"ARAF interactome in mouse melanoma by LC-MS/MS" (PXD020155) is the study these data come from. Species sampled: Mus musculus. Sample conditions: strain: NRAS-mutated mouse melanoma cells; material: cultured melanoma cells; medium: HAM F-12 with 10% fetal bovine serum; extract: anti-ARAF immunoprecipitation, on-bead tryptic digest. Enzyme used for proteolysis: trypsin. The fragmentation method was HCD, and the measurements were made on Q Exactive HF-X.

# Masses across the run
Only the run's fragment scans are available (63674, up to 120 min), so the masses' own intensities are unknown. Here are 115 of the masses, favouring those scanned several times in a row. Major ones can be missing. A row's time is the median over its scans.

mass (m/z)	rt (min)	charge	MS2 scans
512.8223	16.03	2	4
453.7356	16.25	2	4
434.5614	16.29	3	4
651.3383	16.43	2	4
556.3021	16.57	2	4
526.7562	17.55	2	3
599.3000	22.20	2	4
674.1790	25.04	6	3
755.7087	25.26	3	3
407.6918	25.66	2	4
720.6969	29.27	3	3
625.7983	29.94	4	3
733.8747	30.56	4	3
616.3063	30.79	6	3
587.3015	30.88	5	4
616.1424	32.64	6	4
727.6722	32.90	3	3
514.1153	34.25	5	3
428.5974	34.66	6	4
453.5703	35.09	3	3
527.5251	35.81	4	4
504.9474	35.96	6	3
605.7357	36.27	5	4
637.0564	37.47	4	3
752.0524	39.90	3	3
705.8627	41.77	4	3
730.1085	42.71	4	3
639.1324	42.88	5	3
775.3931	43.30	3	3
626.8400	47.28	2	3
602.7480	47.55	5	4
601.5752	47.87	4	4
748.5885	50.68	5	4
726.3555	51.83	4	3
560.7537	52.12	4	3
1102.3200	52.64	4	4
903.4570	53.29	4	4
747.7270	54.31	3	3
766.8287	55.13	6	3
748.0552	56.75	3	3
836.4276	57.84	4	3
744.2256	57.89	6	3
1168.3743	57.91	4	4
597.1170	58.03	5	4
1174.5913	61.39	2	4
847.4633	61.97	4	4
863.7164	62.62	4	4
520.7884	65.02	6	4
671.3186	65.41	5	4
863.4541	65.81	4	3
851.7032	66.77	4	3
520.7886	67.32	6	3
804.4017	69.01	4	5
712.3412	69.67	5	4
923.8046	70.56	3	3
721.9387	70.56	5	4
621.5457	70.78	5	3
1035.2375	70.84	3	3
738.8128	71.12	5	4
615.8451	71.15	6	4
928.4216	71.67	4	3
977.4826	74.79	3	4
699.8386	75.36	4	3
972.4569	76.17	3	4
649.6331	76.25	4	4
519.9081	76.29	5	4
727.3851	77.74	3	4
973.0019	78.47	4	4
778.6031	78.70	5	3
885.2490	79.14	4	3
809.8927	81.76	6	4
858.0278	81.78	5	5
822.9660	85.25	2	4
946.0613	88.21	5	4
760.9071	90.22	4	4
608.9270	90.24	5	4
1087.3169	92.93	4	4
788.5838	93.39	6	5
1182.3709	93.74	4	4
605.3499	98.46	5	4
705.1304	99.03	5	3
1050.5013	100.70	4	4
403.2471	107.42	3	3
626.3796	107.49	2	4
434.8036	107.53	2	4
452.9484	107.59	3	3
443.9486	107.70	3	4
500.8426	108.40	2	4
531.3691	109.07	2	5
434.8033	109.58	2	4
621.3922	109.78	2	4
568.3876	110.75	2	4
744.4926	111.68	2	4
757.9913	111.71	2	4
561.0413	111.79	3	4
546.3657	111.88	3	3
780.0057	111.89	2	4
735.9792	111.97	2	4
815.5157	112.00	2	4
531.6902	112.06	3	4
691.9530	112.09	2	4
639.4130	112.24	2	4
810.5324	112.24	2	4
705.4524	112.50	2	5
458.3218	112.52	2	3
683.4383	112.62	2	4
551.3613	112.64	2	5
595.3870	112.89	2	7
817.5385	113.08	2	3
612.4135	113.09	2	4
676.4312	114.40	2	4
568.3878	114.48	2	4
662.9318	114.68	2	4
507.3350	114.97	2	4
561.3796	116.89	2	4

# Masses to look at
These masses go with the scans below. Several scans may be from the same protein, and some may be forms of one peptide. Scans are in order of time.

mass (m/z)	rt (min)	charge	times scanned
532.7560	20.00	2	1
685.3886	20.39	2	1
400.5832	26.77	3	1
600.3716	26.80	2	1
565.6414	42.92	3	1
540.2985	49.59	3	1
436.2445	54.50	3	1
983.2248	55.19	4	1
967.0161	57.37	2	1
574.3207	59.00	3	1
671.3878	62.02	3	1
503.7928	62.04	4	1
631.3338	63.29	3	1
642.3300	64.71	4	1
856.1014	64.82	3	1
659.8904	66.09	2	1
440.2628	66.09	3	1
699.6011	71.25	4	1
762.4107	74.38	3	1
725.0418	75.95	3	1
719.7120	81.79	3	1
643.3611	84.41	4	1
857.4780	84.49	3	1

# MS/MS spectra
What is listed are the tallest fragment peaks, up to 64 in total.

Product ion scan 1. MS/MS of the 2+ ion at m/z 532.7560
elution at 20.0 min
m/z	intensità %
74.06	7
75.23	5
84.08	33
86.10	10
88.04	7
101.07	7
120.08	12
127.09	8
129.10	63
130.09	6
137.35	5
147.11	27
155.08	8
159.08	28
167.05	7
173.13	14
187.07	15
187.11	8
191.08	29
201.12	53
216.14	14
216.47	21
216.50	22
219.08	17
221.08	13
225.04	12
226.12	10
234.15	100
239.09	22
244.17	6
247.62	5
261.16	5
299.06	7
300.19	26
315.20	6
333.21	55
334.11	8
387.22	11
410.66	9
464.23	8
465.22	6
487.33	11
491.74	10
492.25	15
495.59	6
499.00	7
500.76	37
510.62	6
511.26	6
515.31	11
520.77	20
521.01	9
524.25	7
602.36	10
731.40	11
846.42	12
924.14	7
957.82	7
Interpretation: M[+15.9949]ADEDALRK
Conf.: 99%
Alternative assignments: n/a
Fragment ions: 84.08: imm K-NH3, 86.10: imm L/I, 88.04: imm D, 129.10: y1-H2O, 130.09: y1-NH3, 147.11: y1, 191.08: a2, 219.08: b2, 244.17: y4^2, 334.11: b3, 487.33: y4, 500.76: prec-CH4SO^2, 524.25: prec-NH3^2, 602.36: y5, 731.40: y6, 846.42: y7

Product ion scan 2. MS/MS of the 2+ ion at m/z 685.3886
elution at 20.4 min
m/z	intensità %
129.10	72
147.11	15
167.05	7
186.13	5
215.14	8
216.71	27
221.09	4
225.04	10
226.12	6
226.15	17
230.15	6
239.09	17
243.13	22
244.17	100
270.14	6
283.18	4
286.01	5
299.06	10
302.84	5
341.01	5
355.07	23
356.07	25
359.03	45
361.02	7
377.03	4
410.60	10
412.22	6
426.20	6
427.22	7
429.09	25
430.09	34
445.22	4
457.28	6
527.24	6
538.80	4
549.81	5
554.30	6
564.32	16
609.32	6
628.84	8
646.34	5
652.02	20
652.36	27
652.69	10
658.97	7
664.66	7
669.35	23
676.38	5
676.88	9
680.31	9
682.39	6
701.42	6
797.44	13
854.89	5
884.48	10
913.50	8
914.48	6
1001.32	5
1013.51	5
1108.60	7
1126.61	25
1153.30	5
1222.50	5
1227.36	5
Interpretation: LETTKKPDNVPK
Conf.: 99%
Alternative assignments: n/a
Fragment ions: 129.10: y1-H2O, 147.11: y1, 215.14: a2, 226.15: y2-H2O, 243.13: b2, 244.17: y2, 427.22: b4-H2O, 445.22: b4, 457.28: y4, 554.30: y5-H2O, 564.32: y10^2, 628.84: y11^2, 669.35: y6, 676.38: prec-H2O^2, 676.88: prec-NH3^2, 701.42: b6, 797.44: y7, 913.50: b8, 1108.60: b10-H2O, 1126.61: b10

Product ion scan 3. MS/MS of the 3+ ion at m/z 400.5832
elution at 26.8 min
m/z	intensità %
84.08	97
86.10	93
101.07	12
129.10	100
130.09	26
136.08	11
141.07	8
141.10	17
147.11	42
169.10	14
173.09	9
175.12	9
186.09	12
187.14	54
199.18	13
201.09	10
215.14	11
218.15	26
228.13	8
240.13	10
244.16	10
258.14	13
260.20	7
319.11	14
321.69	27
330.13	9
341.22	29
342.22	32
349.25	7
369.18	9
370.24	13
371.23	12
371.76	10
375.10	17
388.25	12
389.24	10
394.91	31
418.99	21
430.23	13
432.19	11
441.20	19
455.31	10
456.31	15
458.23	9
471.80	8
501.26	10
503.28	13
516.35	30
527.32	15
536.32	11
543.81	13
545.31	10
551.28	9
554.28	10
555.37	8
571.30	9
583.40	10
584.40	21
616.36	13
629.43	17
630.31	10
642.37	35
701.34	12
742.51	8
Interpretation: KEAEIIKQLK
Conf.: 99%
Alternative assignments: n/a
Fragment ions: 84.08: imm K-NH3, 86.10: imm L/I, 101.07: imm Q, 129.10: y1-H2O, 130.09: y1-NH3, 147.11: y1, 240.13: b2-H2O, 258.14: b2, 260.20: y2, 330.13: internal EAE, 370.24: y3-H2O, 371.23: y3-NH3, 371.76: y6^2, 388.25: y3, 394.91: prec-NH3^3, 430.23: a4, 441.20: b4-NH3, 458.23: b4, 471.80: y8^2, 516.35: y4, 527.32: b9^2, 536.32: y9^2, 554.28: b5-NH3, 571.30: b5, 629.43: y5, 742.51: y6

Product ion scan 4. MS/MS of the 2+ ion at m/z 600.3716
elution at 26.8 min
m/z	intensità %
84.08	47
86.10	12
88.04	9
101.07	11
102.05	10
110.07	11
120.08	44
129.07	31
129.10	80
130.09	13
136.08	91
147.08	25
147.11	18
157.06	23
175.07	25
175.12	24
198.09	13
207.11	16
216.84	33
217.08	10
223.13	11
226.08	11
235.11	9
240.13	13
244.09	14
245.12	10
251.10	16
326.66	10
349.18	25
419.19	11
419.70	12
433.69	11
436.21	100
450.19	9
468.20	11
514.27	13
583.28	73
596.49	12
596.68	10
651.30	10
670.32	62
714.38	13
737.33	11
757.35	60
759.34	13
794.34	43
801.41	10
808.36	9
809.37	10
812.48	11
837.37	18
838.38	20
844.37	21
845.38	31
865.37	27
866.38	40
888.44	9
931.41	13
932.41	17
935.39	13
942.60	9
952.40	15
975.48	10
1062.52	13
Interpretation: KEAEIIKQLK
Conf.: 90%
Alternative assignments: n/a
Fragment ions: 84.08: imm K-NH3, 86.10: imm L/I, 101.07: imm Q, 102.05: imm E, 129.10: y1-H2O, 130.09: y1-NH3, 147.11: y1, 240.13: b2-H2O, 812.48: b7, 942.60: y8
Probably co-isolated: DYRQSSGASSSSFSSSR/3 at m/z 599.27, with 175.12: y1, 349.18: y3, 436.21: y4, 583.28: y5, 670.32: y6, 737.33: b6, 757.35: y7, 794.34: b7, 865.37: b8, 931.41: y9

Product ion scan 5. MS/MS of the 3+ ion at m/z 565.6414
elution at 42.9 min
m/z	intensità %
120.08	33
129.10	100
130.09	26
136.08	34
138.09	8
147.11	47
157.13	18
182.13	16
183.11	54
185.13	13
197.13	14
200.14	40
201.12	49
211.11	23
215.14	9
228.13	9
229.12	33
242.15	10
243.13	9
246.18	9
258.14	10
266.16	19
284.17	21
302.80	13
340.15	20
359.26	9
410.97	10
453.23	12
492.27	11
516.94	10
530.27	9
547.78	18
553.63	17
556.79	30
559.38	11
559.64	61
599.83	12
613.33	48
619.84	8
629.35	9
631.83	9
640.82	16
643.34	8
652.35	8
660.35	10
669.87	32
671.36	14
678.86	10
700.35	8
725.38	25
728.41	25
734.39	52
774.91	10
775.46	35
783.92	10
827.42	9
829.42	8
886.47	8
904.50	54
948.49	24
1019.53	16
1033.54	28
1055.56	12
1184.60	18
Interpretation: QVELIERDEVSLHK
Conf.: 99%
Alternative assignments: n/a
Fragment ions: 129.10: y1-H2O, 130.09: y1-NH3, 147.11: y1, 200.14: a2, 211.11: b2-NH3, 228.13: b2, 266.16: y2-H2O, 284.17: y2, 340.15: b3-NH3, 453.23: b4-NH3, 492.27: b8^2, 547.78: b9-H2O^2, 556.79: b9^2, 559.64: prec-H2O^3, 613.33: y10^2, 640.82: b11-H2O^2, 669.87: y11^2, 725.38: y12-H2O^2, 734.39: y12^2, 774.91: b13^2, 783.92: y13^2, 827.42: y7

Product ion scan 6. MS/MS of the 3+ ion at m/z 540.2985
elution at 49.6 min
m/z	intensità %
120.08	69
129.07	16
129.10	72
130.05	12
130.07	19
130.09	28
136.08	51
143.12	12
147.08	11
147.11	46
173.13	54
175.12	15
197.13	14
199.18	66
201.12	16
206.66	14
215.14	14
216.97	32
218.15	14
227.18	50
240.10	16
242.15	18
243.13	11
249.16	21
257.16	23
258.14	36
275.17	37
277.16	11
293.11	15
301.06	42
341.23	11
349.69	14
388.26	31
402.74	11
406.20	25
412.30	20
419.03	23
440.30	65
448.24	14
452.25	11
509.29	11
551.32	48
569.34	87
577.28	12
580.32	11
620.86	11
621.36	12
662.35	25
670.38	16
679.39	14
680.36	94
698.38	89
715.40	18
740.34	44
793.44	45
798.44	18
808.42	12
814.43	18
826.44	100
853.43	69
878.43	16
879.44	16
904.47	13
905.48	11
Interpretation: IRAVEEQIEYLQK
Conf.: 99%
Alternative assignments: n/a
Fragment ions: 129.10: y1-H2O, 130.09: y1-NH3, 136.08: imm Y, 147.11: y1, 215.14: internal IE-CO, 242.15: internal QI, 243.13: internal IE, 249.16: internal YL-CO, 257.16: y2-H2O, 258.14: y2-NH3, 275.17: y2, 277.16: internal YL, 293.11: internal EY, 341.23: b3, 349.69: b6^2, 388.26: y3, 406.20: internal IEY, 412.30: a4, 440.30: b4, 452.25: y7-H2O^2, 551.32: y4, 569.34: b5, 662.35: y5-H2O, 680.36: y5, 698.38: b6, 793.44: y6, 826.44: b7

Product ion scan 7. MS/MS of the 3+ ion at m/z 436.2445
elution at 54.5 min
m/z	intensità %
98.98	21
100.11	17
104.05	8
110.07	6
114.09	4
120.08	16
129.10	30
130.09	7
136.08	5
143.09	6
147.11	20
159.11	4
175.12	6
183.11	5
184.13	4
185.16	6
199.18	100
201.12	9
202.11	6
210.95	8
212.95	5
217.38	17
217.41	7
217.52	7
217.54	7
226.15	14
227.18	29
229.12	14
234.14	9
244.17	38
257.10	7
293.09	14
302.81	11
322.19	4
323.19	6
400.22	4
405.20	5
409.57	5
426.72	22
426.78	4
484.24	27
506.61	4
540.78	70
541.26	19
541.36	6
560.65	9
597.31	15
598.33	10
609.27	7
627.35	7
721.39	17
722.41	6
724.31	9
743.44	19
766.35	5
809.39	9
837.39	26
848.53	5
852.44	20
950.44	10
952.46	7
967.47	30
Interpretation: LLLDMYRSAPK
Conf.: 99%
Alternative assignments: n/a
Fragment ions: 104.05: imm M, 129.10: y1-H2O, 130.09: y1-NH3, 136.08: imm Y, 147.11: y1, 199.18: a2, 201.12: internal LD-CO, 226.15: y2-H2O, 227.18: b2, 229.12: internal LD, 244.17: y2, 426.72: y7^2, 484.24: y8^2, 540.78: y9^2, 597.31: y10^2, 721.39: y6, 852.44: y7, 950.44: y8-NH3, 967.47: y8

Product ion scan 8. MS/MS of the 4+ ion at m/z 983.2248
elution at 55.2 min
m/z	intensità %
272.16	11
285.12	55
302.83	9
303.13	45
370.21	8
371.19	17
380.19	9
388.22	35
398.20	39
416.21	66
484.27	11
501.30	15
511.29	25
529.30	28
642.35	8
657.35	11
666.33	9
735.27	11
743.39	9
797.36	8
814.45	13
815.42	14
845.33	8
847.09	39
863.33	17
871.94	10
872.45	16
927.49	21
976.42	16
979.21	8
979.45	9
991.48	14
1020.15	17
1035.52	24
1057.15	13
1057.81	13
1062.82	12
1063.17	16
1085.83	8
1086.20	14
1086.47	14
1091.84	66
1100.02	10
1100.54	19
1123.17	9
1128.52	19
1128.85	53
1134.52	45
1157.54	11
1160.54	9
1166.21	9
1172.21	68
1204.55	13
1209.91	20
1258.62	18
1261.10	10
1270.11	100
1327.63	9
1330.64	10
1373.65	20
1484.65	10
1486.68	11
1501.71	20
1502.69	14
Interpretation: SGSALLQSQSSTEDPKDEPTELKQDSEDLATHSSALK
Conf.: 99%
Alternative assignments: n/a
Fragment ions: 272.16: internal SAL, 285.12: b4-H2O, 303.13: b4, 388.22: a5, 398.20: b5-H2O, 416.21: b5, 501.30: a6, 511.29: b6-H2O, 529.30: b6, 642.35: y6, 657.35: b7, 743.39: y7, 814.45: y8, 815.42: y15^2, 847.09: y23^3, 871.94: y16^2, 872.45: b9, 979.45: b19^2, 1020.15: y28^3, 1035.52: y19^2, 1062.82: y29^3, 1063.17: b30^3, 1091.84: y30^3, 1100.02: y20^2, 1134.52: y31^3, 1157.54: y21^2, 1172.21: y32^3, 1209.91: y33^3, 1258.62: y12, 1261.10: y23-H2O^2, 1270.11: y23^2, 1327.63: y24^2, 1373.65: y13, 1484.65: y14-NH3, 1501.71: y14

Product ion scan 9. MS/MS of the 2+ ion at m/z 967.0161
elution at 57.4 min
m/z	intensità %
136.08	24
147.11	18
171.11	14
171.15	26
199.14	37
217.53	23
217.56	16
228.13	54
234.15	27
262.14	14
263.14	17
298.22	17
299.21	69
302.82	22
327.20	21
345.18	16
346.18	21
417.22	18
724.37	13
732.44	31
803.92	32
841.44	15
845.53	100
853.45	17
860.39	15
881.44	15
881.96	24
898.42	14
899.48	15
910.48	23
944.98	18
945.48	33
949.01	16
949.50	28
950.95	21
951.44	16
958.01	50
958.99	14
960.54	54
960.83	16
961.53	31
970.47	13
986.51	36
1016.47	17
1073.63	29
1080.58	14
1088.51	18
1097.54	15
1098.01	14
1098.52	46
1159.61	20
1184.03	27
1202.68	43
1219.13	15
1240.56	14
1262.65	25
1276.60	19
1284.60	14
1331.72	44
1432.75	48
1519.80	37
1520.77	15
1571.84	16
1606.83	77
Interpretation: LGGVSSTEELDIRTLQSK
Conf.: 99%
Alternative assignments: n/a
Fragment ions: 147.11: y1, 171.11: b2, 228.13: b3, 234.15: y2, 299.21: a4, 327.20: b4, 345.18: y3-NH3, 732.44: y6, 803.92: y14^2, 841.44: b16-H2O^2, 845.53: y7, 853.45: y15^2, 860.39: b9, 881.96: y16^2, 910.48: y17^2, 958.01: prec-H2O^2, 960.54: y8, 1073.63: y9, 1088.51: b11, 1202.68: y10, 1331.72: y11, 1432.75: y12, 1519.80: y13, 1571.84: b15, 1606.83: y14

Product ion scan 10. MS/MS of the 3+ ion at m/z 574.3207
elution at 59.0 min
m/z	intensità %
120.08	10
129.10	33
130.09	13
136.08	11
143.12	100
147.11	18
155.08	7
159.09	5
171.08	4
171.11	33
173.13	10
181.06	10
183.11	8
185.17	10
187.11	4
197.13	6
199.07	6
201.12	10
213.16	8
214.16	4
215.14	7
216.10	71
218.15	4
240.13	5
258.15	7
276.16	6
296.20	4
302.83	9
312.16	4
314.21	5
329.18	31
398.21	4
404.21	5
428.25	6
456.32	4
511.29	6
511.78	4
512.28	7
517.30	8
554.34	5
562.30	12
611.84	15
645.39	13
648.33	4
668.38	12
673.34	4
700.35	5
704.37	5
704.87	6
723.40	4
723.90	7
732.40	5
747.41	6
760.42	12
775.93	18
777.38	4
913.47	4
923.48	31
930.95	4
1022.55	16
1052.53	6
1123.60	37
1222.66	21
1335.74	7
Interpretation: AVSQIVTVYDKLQEK
Conf.: 99%
Alternative assignments: n/a
Fragment ions: 129.10: y1-H2O, 130.09: y1-NH3, 136.08: imm Y, 143.12: a2, 147.11: y1, 171.11: b2, 173.13: internal VT-CO, 183.11: internal VT-H2O, 185.17: internal IV-CO, 187.11: internal VS, 201.12: internal VT, 213.16: internal IV, 216.10: internal SQ, 240.13: b3-H2O, 258.15: b3, 276.16: y2, 296.20: internal IVT-H2O, 314.21: internal IVT, 329.18: internal SQI, 404.21: y3, 428.25: internal VSQI, 511.78: y8^2, 517.30: y4, 562.30: y9^2, 611.84: y10^2, 645.39: y5, 668.38: y11^2, 723.40: b13^2, 723.90: y12-NH3^2, 760.42: y6, 775.93: y13^2, 923.48: y7, 1022.55: y8, 1123.60: y9, 1222.66: y10, 1335.74: y11

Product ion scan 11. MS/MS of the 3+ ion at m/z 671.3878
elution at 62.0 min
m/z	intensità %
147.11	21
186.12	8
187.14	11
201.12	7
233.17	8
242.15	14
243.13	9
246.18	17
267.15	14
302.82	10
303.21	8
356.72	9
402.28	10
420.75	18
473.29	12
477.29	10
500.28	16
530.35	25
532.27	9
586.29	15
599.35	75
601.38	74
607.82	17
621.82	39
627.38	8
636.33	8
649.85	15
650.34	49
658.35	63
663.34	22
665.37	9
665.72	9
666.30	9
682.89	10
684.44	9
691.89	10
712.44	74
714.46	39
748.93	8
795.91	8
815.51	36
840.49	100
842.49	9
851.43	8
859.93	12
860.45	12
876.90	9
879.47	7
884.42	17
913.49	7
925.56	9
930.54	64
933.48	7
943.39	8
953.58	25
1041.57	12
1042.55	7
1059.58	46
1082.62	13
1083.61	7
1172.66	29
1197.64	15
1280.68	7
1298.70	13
Interpretation: LRTEVIQLEDTLAQVRK
Conf.: 99%
Alternative assignments: n/a
Fragment ions: 147.11: y1, 186.12: b3^2, 242.15: internal IQ, 243.13: internal LE, 303.21: y2, 356.72: b6^2, 402.28: y3, 420.75: b7^2, 477.29: b8^2, 500.28: b4, 599.35: b5, 601.38: y5, 649.85: b11^2, 665.72: prec-NH3^3, 684.44: a6, 712.44: b6, 714.46: y6, 815.51: y7, 840.49: b7, 930.54: y8, 953.58: b8, 1041.57: y9-H2O, 1042.55: y9-NH3, 1059.58: y9, 1082.62: b9, 1172.66: y10, 1197.64: b10, 1280.68: b11-H2O, 1298.70: b11

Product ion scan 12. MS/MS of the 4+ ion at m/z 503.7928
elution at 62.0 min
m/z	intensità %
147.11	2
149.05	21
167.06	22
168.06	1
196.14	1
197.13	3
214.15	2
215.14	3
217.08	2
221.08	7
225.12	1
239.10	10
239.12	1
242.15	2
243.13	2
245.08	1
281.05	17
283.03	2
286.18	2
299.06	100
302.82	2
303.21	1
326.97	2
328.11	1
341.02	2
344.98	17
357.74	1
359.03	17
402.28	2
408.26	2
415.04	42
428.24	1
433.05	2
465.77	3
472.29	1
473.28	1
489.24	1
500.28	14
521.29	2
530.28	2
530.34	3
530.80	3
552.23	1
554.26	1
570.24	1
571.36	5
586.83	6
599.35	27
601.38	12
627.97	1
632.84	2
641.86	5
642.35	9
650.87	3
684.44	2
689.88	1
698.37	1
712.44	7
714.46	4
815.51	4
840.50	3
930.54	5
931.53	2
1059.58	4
The same neutral mass as scan 11, at another charge and at about the same time. Shared peaks include that scan's y1, y2, y3, y5, y6, y7, y8 and y9.
Interpretation: LRTEVIQLEDTLAQVRK
Conf.: 99%
Alternative assignments: n/a
Fragment ions: 147.11: y1, 303.21: y2, 357.74: y6^2, 402.28: y3, 408.26: y7^2, 465.77: y8^2, 500.28: b4, 521.29: y9-H2O^2, 530.34: y4, 571.36: a5, 586.83: y10^2, 599.35: b5, 601.38: y5, 641.86: y11-H2O^2, 642.35: y11-NH3^2, 650.87: y11^2, 684.44: a6, 712.44: b6, 714.46: y6, 815.51: y7, 840.50: b7, 930.54: y8, 1059.58: y9

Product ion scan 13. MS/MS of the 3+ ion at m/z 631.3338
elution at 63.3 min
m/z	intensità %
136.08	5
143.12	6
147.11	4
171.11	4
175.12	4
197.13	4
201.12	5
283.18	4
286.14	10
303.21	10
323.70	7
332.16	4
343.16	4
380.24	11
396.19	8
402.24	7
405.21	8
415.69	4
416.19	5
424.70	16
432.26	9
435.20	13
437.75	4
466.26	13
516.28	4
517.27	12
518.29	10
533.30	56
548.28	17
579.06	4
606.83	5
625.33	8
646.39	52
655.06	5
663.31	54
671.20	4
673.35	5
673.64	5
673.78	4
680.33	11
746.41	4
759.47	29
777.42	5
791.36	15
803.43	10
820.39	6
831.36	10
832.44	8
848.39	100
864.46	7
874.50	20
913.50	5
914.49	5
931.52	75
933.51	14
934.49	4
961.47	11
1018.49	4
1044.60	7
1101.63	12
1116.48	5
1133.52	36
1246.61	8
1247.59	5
Interpretation: RYDLDQGLGDLLTERK
Conf.: 99%
Alternative assignments: n/a
Fragment ions: 136.08: imm Y, 143.12: internal GL-CO, 147.11: y1, 171.11: internal GL, 286.14: internal LGD, 303.21: y2, 323.70: y5^2, 332.16: b5^2, 343.16: internal GLGD, 380.24: y6^2, 396.19: b6^2, 415.69: b7-H2O^2, 416.19: b7-NH3^2, 424.70: b7^2, 432.26: y3, 435.20: b3, 437.75: y7^2, 466.26: y8^2, 516.28: y4-NH3, 533.30: y4, 548.28: b4, 606.83: y11-NH3^2, 625.33: prec-H2O^3, 646.39: y5, 663.31: b5, 759.47: y6, 791.36: b6, 820.39: a7, 831.36: b7-NH3, 848.39: b7, 874.50: y7, 914.49: y8-NH3, 931.52: y8, 961.47: b8, 1018.49: b9, 1044.60: y9, 1101.63: y10, 1133.52: b10, 1246.61: b11

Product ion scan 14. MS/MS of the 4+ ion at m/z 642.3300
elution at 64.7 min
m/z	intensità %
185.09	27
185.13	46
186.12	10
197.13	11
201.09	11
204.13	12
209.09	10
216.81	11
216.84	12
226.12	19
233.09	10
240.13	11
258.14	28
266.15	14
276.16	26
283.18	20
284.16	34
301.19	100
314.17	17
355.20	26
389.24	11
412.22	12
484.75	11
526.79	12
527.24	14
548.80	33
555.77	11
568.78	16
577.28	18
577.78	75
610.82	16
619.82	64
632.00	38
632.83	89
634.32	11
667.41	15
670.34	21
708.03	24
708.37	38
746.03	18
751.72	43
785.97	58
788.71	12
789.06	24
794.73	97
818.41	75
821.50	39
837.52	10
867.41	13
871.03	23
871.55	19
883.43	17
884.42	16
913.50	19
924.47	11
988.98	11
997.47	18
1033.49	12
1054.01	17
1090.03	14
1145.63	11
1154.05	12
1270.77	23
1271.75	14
Interpretation: LAEMLDQRQAIEDELREHIEK
Conf.: 90%
Alternative assignments: n/a
Fragment ions: 185.13: b2, 258.14: y2-H2O, 276.16: y2, 314.17: b3, 389.24: y3, 632.00: y15^3, 670.34: y16^3, 708.03: y17^3, 708.37: y17^3 13C, 751.72: y18^3, 794.73: y19^3, 818.41: y20^3
Probably co-isolated: SPVAPARGPLAAGLGPLVPGK/3 at m/z 642.38, with 185.09: b2, 204.13: y2, 284.16: b3, 301.19: y3, 355.20: b4, 667.41: y7, 837.52: y9

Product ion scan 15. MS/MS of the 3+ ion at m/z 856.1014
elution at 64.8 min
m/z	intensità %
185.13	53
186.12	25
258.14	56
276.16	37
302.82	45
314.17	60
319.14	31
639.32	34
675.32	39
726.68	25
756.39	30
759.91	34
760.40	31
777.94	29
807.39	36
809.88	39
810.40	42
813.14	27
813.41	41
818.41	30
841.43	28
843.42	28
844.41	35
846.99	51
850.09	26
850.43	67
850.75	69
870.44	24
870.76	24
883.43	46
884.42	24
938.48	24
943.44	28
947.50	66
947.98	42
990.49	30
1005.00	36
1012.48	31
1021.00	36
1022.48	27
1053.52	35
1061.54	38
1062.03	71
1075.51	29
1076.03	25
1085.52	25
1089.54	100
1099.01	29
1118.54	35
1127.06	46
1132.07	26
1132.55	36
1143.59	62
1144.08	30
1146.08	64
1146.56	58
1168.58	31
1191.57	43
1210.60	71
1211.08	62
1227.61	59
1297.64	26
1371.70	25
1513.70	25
The same neutral mass as scan 14, in a different charge state and at about the same time. The peaks in common include that scan's b2, b3, y2 and y20^3.
Interpretation: LAEMLDQRQAIEDELREHIEK
Conf.: 99%
Alternative assignments: n/a
Fragment ions: 185.13: b2, 258.14: y2-H2O, 276.16: y2, 314.17: b3, 818.41: y20^3, 850.09: prec-H2O^3, 850.43: prec-NH3^3, 938.48: y15-H2O^2, 947.50: y15^2, 947.98: b16-NH3^2, 1005.00: y16^2, 1012.48: b17-NH3^2, 1021.00: b17^2, 1061.54: y17^2, 1062.03: y17^2 13C, 1085.52: b9, 1089.54: b18^2, 1118.54: y18-NH3^2, 1127.06: y18^2, 1146.08: b19^2, 1168.58: y9, 1191.57: y19^2, 1210.60: b20^2, 1297.64: y10, 1513.70: b13

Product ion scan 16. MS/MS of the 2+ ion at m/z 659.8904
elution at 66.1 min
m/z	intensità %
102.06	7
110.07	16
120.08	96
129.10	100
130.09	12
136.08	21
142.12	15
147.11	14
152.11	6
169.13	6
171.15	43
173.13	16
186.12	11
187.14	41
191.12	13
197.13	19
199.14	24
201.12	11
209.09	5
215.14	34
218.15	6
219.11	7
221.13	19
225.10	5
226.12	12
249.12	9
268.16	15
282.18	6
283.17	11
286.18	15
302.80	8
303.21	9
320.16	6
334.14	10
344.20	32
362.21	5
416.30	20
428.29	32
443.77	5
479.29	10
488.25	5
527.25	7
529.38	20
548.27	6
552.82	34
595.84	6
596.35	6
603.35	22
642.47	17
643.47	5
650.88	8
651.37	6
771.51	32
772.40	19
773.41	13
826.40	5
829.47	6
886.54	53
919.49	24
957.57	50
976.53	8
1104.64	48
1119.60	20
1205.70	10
Interpretation: LTFADELILRK
Conf.: 99%
Alternative assignments: n/a
Fragment ions: 102.06: imm E, 120.08: imm F, 129.10: y1-H2O, 130.09: y1-NH3, 147.11: y1, 187.14: a2, 191.12: internal FA-CO, 197.13: b2-H2O, 215.14: b2, 219.11: internal FA, 221.13: internal TF-CO, 249.12: internal TF, 303.21: y2, 320.16: internal TFA, 334.14: internal FAD, 344.20: b3-H2O, 362.21: b3, 416.30: y3, 443.77: y7^2, 479.29: y8^2, 529.38: y4, 548.27: b5, 552.82: y9^2, 603.35: y10^2, 642.47: y5, 650.88: prec-H2O^2, 651.37: prec-NH3^2, 771.51: y6, 886.54: y7, 957.57: y8, 1104.64: y9, 1205.70: y10

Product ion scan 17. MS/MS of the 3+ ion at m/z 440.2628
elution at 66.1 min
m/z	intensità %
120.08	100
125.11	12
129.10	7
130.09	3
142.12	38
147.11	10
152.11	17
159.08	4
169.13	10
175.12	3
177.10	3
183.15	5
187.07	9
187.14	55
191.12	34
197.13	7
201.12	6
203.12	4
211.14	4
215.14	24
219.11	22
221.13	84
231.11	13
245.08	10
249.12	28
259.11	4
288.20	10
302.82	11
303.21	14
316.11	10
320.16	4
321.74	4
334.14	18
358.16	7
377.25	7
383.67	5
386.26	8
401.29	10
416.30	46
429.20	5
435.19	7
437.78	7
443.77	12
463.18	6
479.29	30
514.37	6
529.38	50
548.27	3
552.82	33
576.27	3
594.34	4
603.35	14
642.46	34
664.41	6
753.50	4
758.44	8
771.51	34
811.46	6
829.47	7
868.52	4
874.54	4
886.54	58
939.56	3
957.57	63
Same neutral mass as scan 16, in a different charge state and at about the same time. The peaks in common include that scan's y5, y6, y7, y7^2, y8, y8^2, y9^2 and y10^2.
Interpretation: LTFADELILRK
Conf.: 99%
Alternative assignments: n/a
Fragment ions: 120.08: imm F, 129.10: y1-H2O, 130.09: y1-NH3, 147.11: y1, 159.08: internal AD-CO, 187.07: internal AD, 187.14: a2, 191.12: internal FA-CO, 197.13: b2-H2O, 215.14: b2, 219.11: internal FA, 221.13: internal TF-CO, 231.11: internal TF-H2O, 245.08: internal DE, 249.12: internal TF, 303.21: y2, 316.11: internal ADE, 320.16: internal TFA, 321.74: y5^2, 334.14: internal FAD, 358.16: internal DEL, 377.25: y6-H2O^2, 386.26: y6^2, 416.30: y3, 429.20: internal ADEL, 435.19: internal TFAD, 443.77: y7^2, 463.18: internal FADE, 479.29: y8^2, 529.38: y4, 548.27: b5, 552.82: y9^2, 594.34: y10-H2O^2, 603.35: y10^2, 642.46: y5, 753.50: y6-H2O, 771.51: y6, 868.52: y7-H2O, 886.54: y7, 939.56: y8-H2O, 957.57: y8

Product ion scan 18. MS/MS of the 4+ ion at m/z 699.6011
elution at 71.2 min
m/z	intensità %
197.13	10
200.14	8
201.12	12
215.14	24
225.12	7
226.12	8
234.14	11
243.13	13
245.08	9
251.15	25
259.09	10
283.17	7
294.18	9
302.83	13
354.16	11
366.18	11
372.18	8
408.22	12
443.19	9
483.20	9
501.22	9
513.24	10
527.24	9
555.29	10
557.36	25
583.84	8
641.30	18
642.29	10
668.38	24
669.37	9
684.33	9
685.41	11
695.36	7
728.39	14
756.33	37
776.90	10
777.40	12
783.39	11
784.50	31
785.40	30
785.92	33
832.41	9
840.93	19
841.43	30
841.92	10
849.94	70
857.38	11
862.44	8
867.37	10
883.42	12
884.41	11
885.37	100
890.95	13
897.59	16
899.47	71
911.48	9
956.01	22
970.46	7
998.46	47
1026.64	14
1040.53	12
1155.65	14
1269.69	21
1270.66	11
Interpretation: LHDFQDEIVENSVTKEKDLFNFK
Conf.: 99%
Alternative assignments: n/a
Fragment ions: 201.12: internal VT, 215.14: internal EI-CO, 225.12: internal EI-H2O, 243.13: internal EI, 245.08: internal DE, 251.15: b2, 294.18: y2, 366.18: b3, 408.22: y3, 443.19: b7^2, 513.24: b4, 555.29: y4, 641.30: b5, 668.38: y5, 728.39: y12^2, 756.33: b6, 776.90: y13-NH3^2, 777.40: y13-NH3^2 13C, 783.39: y6, 840.93: y14-H2O^2, 841.43: y14-NH3^2, 849.94: y14^2, 857.38: a7, 867.37: b7-H2O, 885.37: b7, 890.95: y15-NH3^2, 899.47: y15^2, 911.48: y7, 956.01: y16^2, 970.46: a8, 998.46: b8, 1040.53: y8, 1269.69: y10

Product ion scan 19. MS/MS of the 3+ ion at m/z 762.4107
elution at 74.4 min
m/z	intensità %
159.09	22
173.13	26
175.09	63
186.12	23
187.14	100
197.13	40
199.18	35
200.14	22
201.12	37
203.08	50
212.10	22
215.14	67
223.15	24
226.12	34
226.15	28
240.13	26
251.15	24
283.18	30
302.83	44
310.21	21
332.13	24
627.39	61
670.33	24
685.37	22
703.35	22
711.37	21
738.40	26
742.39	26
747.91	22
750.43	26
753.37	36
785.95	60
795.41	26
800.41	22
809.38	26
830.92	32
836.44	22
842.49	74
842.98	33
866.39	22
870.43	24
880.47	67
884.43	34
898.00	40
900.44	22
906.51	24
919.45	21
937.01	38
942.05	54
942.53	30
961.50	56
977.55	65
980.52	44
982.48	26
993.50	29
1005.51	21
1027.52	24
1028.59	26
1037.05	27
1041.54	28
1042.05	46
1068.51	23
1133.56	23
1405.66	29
Interpretation: AMEAAQLADDLKAQLELAQKK
Conf.: 90%
Alternative assignments: n/a
Fragment ions: 175.09: a2, 203.08: b2, 332.13: b3, 750.43: y13^2, 785.95: y14^2, 842.49: y15^2, 898.00: y16-NH3^2, 906.51: y16^2, 942.05: y17^2, 977.55: y18^2, 1028.59: y9, 1042.05: y19^2

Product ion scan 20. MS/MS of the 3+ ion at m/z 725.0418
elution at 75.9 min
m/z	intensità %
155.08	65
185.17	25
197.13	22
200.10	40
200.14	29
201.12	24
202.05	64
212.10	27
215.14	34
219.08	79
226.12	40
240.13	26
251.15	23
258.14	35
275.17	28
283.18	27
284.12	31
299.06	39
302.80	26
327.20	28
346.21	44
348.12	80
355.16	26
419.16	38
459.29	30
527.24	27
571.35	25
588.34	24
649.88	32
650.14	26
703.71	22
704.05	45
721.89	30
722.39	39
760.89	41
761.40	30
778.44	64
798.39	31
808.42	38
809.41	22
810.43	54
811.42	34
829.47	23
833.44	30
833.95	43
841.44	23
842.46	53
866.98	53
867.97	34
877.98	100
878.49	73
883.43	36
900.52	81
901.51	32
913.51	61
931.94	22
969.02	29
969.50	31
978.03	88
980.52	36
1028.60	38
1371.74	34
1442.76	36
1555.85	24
Interpretation: AM[+15.9949]EAAQLADDLKAQLELAQK
Conf.: 99%
Alternative assignments: n/a
Fragment ions: 155.08: b2-CH4SO, 200.10: internal AQ, 200.14: internal KA, 219.08: b2, 258.14: y2-NH3, 275.17: y2, 284.12: b3-CH4SO, 346.21: y3, 348.12: b3, 355.16: b4-CH4SO, 419.16: b4, 459.29: y4, 571.35: y10^2, 588.34: y5, 703.71: prec-CH4SO^3, 704.05: prec-CH4SO^3 13C, 721.89: y13^2, 722.39: y13^2 13C, 778.44: y14^2, 829.47: y7, 833.95: y15-NH3^2, 842.46: y15^2, 877.98: y16^2, 900.52: y8, 913.51: y17^2, 969.02: y18-H2O^2, 969.50: y18-NH3^2, 978.03: y18^2, 1028.60: y9, 1371.74: y12, 1442.76: y13, 1555.85: y14

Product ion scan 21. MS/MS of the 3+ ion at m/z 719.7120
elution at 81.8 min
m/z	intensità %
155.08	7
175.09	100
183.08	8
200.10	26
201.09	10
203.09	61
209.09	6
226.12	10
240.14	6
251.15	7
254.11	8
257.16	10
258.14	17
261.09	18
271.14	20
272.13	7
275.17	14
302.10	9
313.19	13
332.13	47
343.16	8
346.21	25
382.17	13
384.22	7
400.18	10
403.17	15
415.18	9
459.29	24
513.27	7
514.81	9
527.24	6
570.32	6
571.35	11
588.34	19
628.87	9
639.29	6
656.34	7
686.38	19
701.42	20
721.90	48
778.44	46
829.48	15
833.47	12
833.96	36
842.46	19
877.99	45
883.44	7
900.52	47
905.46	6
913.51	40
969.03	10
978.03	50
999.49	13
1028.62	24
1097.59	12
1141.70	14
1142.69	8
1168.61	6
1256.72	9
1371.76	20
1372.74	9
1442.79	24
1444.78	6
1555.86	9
Relative to scan 20, the neutral mass is about 15.99 Da lighter. Shared peaks include scan 20's y12, y13, y13^2, y14^2, y15^2, y16^2, y17^2 and y18^2. Moved by the same mass: scan 20's b2 to 203.09, b3 to 332.13, b4 to 403.17.
Interpretation: AMEAAQLADDLKAQLELAQK
Conf.: 99%
Alternative assignments: n/a
Fragment ions: 175.09: a2, 183.08: internal EA-H2O, 200.10: internal AQ, 201.09: internal EA, 203.09: b2, 254.11: internal EAA-H2O, 257.16: y2-H2O, 258.14: y2-NH3, 261.09: internal ME, 271.14: internal AAQ, 272.13: internal EAA, 275.17: y2, 302.10: internal ADD, 313.19: internal AQL, 332.13: b3, 346.21: y3, 384.22: internal AAQL, 400.18: internal EAAQ, 403.17: b4, 415.18: internal LADD, 459.29: y4, 514.81: y9^2, 570.32: y5-H2O, 571.35: y10^2, 588.34: y5, 628.87: y11^2, 686.38: y12^2, 701.42: y6, 721.90: y13^2, 778.44: y14^2, 829.48: y7, 833.47: y15-H2O^2, 833.96: y15-NH3^2, 842.46: y15^2, 877.99: y16^2, 900.52: y8, 913.51: y17^2, 969.03: y18-H2O^2, 978.03: y18^2, 1028.62: y9, 1141.70: y10, 1256.72: y11, 1371.76: y12, 1442.79: y13

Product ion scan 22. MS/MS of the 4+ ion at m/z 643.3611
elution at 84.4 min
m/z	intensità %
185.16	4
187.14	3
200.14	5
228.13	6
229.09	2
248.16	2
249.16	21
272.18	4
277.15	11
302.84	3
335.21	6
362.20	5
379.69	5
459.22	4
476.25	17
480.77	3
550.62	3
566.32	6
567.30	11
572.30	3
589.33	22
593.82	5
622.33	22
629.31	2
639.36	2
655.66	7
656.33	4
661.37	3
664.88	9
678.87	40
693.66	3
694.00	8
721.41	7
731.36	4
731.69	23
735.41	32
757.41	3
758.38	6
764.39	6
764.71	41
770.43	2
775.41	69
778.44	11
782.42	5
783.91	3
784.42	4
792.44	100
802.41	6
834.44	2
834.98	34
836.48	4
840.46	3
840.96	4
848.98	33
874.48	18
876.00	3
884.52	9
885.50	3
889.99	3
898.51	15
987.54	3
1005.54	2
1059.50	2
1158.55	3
Interpretation: RGLLSRYNPEGLLNLVWLNNTK
Conf.: 99%
Alternative assignments: n/a
Fragment ions: 200.14: internal LN-CO, 228.13: internal LN, 229.09: internal NN, 248.16: y2, 362.20: y3, 379.69: y6-NH3^2, 459.22: y4-NH3, 476.25: y4, 480.77: b8^2, 566.32: b15^3, 572.30: y5-NH3, 589.33: y5, 593.82: b10^2, 622.33: b11^2, 661.37: b17^3, 678.87: b12^2, 735.41: b13^2, 758.38: y6-NH3, 775.41: y6, 792.44: b14^2, 840.46: b15-NH3^2, 840.96: b15-NH3^2 13C, 848.98: b15^2, 874.48: y7, 889.99: b16-NH3^2, 898.51: b16^2

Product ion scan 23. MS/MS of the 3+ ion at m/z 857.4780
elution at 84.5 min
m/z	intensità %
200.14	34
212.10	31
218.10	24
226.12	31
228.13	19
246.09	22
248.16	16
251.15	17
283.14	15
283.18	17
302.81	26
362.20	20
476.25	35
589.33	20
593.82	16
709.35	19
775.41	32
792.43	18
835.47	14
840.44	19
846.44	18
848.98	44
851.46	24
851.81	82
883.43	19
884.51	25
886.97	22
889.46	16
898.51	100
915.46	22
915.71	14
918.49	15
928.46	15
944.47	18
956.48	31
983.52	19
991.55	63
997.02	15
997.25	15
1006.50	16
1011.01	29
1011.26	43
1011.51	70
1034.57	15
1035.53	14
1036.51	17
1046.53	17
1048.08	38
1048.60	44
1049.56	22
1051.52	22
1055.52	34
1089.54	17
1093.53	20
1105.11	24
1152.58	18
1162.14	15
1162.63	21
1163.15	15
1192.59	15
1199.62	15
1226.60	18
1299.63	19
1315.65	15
Same neutral mass as scan 22, at another charge and at about the same time. Recurring here: that scan's b14^2, b15^2, b16^2, y2, y3, y4, y5 and y6.
Interpretation: RGLLSRYNPEGLLNLVWLNNTK
Conf.: 90%
Alternative assignments: n/a
Fragment ions: 248.16: y2, 362.20: y3, 476.25: y4, 589.33: y5, 593.82: b10^2, 775.41: y6, 792.43: b14^2, 848.98: b15^2, 851.46: prec-H2O^3, 851.81: prec-NH3^3, 898.51: b16^2, 991.55: b17^2, 1048.08: b18^2, 1105.11: b19^2, 1162.14: b20^2

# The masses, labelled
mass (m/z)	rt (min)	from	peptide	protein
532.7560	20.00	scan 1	M[+15.9949]ADEDALRK	Rnf20
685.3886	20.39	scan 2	LETTKKPDNVPK	Rnf20
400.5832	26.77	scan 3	KEAEIIKQLK	Rnf20
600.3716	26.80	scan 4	KEAEIIKQLK	Rnf20
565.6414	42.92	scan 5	QVELIERDEVSLHK	Rnf20
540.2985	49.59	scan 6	IRAVEEQIEYLQK	Rnf20
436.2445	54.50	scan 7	LLLDMYRSAPK	Rnf20
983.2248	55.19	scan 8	SGSALLQSQSSTEDPKDEPTELKQDSEDLATHSSALK	Rnf20
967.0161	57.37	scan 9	LGGVSSTEELDIRTLQSK	Rnf20
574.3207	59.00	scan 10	AVSQIVTVYDKLQEK	Rnf20
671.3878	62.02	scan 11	LRTEVIQLEDTLAQVRK	Rnf20 (or a close relative)
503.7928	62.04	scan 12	LRTEVIQLEDTLAQVRK	Rnf20 (or a close relative)
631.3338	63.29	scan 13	RYDLDQGLGDLLTERK	Rnf20
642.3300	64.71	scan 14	LAEMLDQRQAIEDELREHIEK	Rnf20
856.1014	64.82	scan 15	LAEMLDQRQAIEDELREHIEK	Rnf20
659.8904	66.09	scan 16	LTFADELILRK	Isoform 2 of Uncharacterized protein KIAA1958 homolog (Q8C4P0-2)
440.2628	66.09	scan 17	LTFADELILRK	Isoform 2 of Uncharacterized protein KIAA1958 homolog (Q8C4P0-2)
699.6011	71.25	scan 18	LHDFQDEIVENSVTKEKDLFNFK	Rnf20
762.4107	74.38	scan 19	AMEAAQLADDLKAQLELAQKK	Rnf20
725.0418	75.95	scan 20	AM[+15.9949]EAAQLADDLKAQLELAQK	Rnf20
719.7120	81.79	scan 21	AMEAAQLADDLKAQLELAQK	Rnf20
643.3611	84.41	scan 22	RGLLSRYNPEGLLNLVWLNNTK	Isoform 2 of Uncharacterized protein KIAA1958 homolog (Q8C4P0-2)
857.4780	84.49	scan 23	RGLLSRYNPEGLLNLVWLNNTK	Isoform 2 of Uncharacterized protein KIAA1958 homolog (Q8C4P0-2)

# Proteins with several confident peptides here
- Scans 1, 2, 3, 4, 5, 6, 7, 8, 9, 10, 11, 12, 13, 14, 15, 18, 19, 20 and 21: 15 peptides of E3 ubiquitin-protein ligase BRE1A (Rnf20, Q5DTM8). These scans cover residues 37-54, 58-78, 110-125, 184-198, 419-432, 434-450, 515-551, 619-628, 643-653, 693-714, 835-878 and 891-902 of its 973 residues. 1 of the peptides could also come from a close relative.
- Scans 16, 17, 22 and 23: 2 peptides of Isoform 2 of Uncharacterized protein KIAA1958 homolog (Q8C4P0-2). These scans cover residues 520-552 of its 737 residues.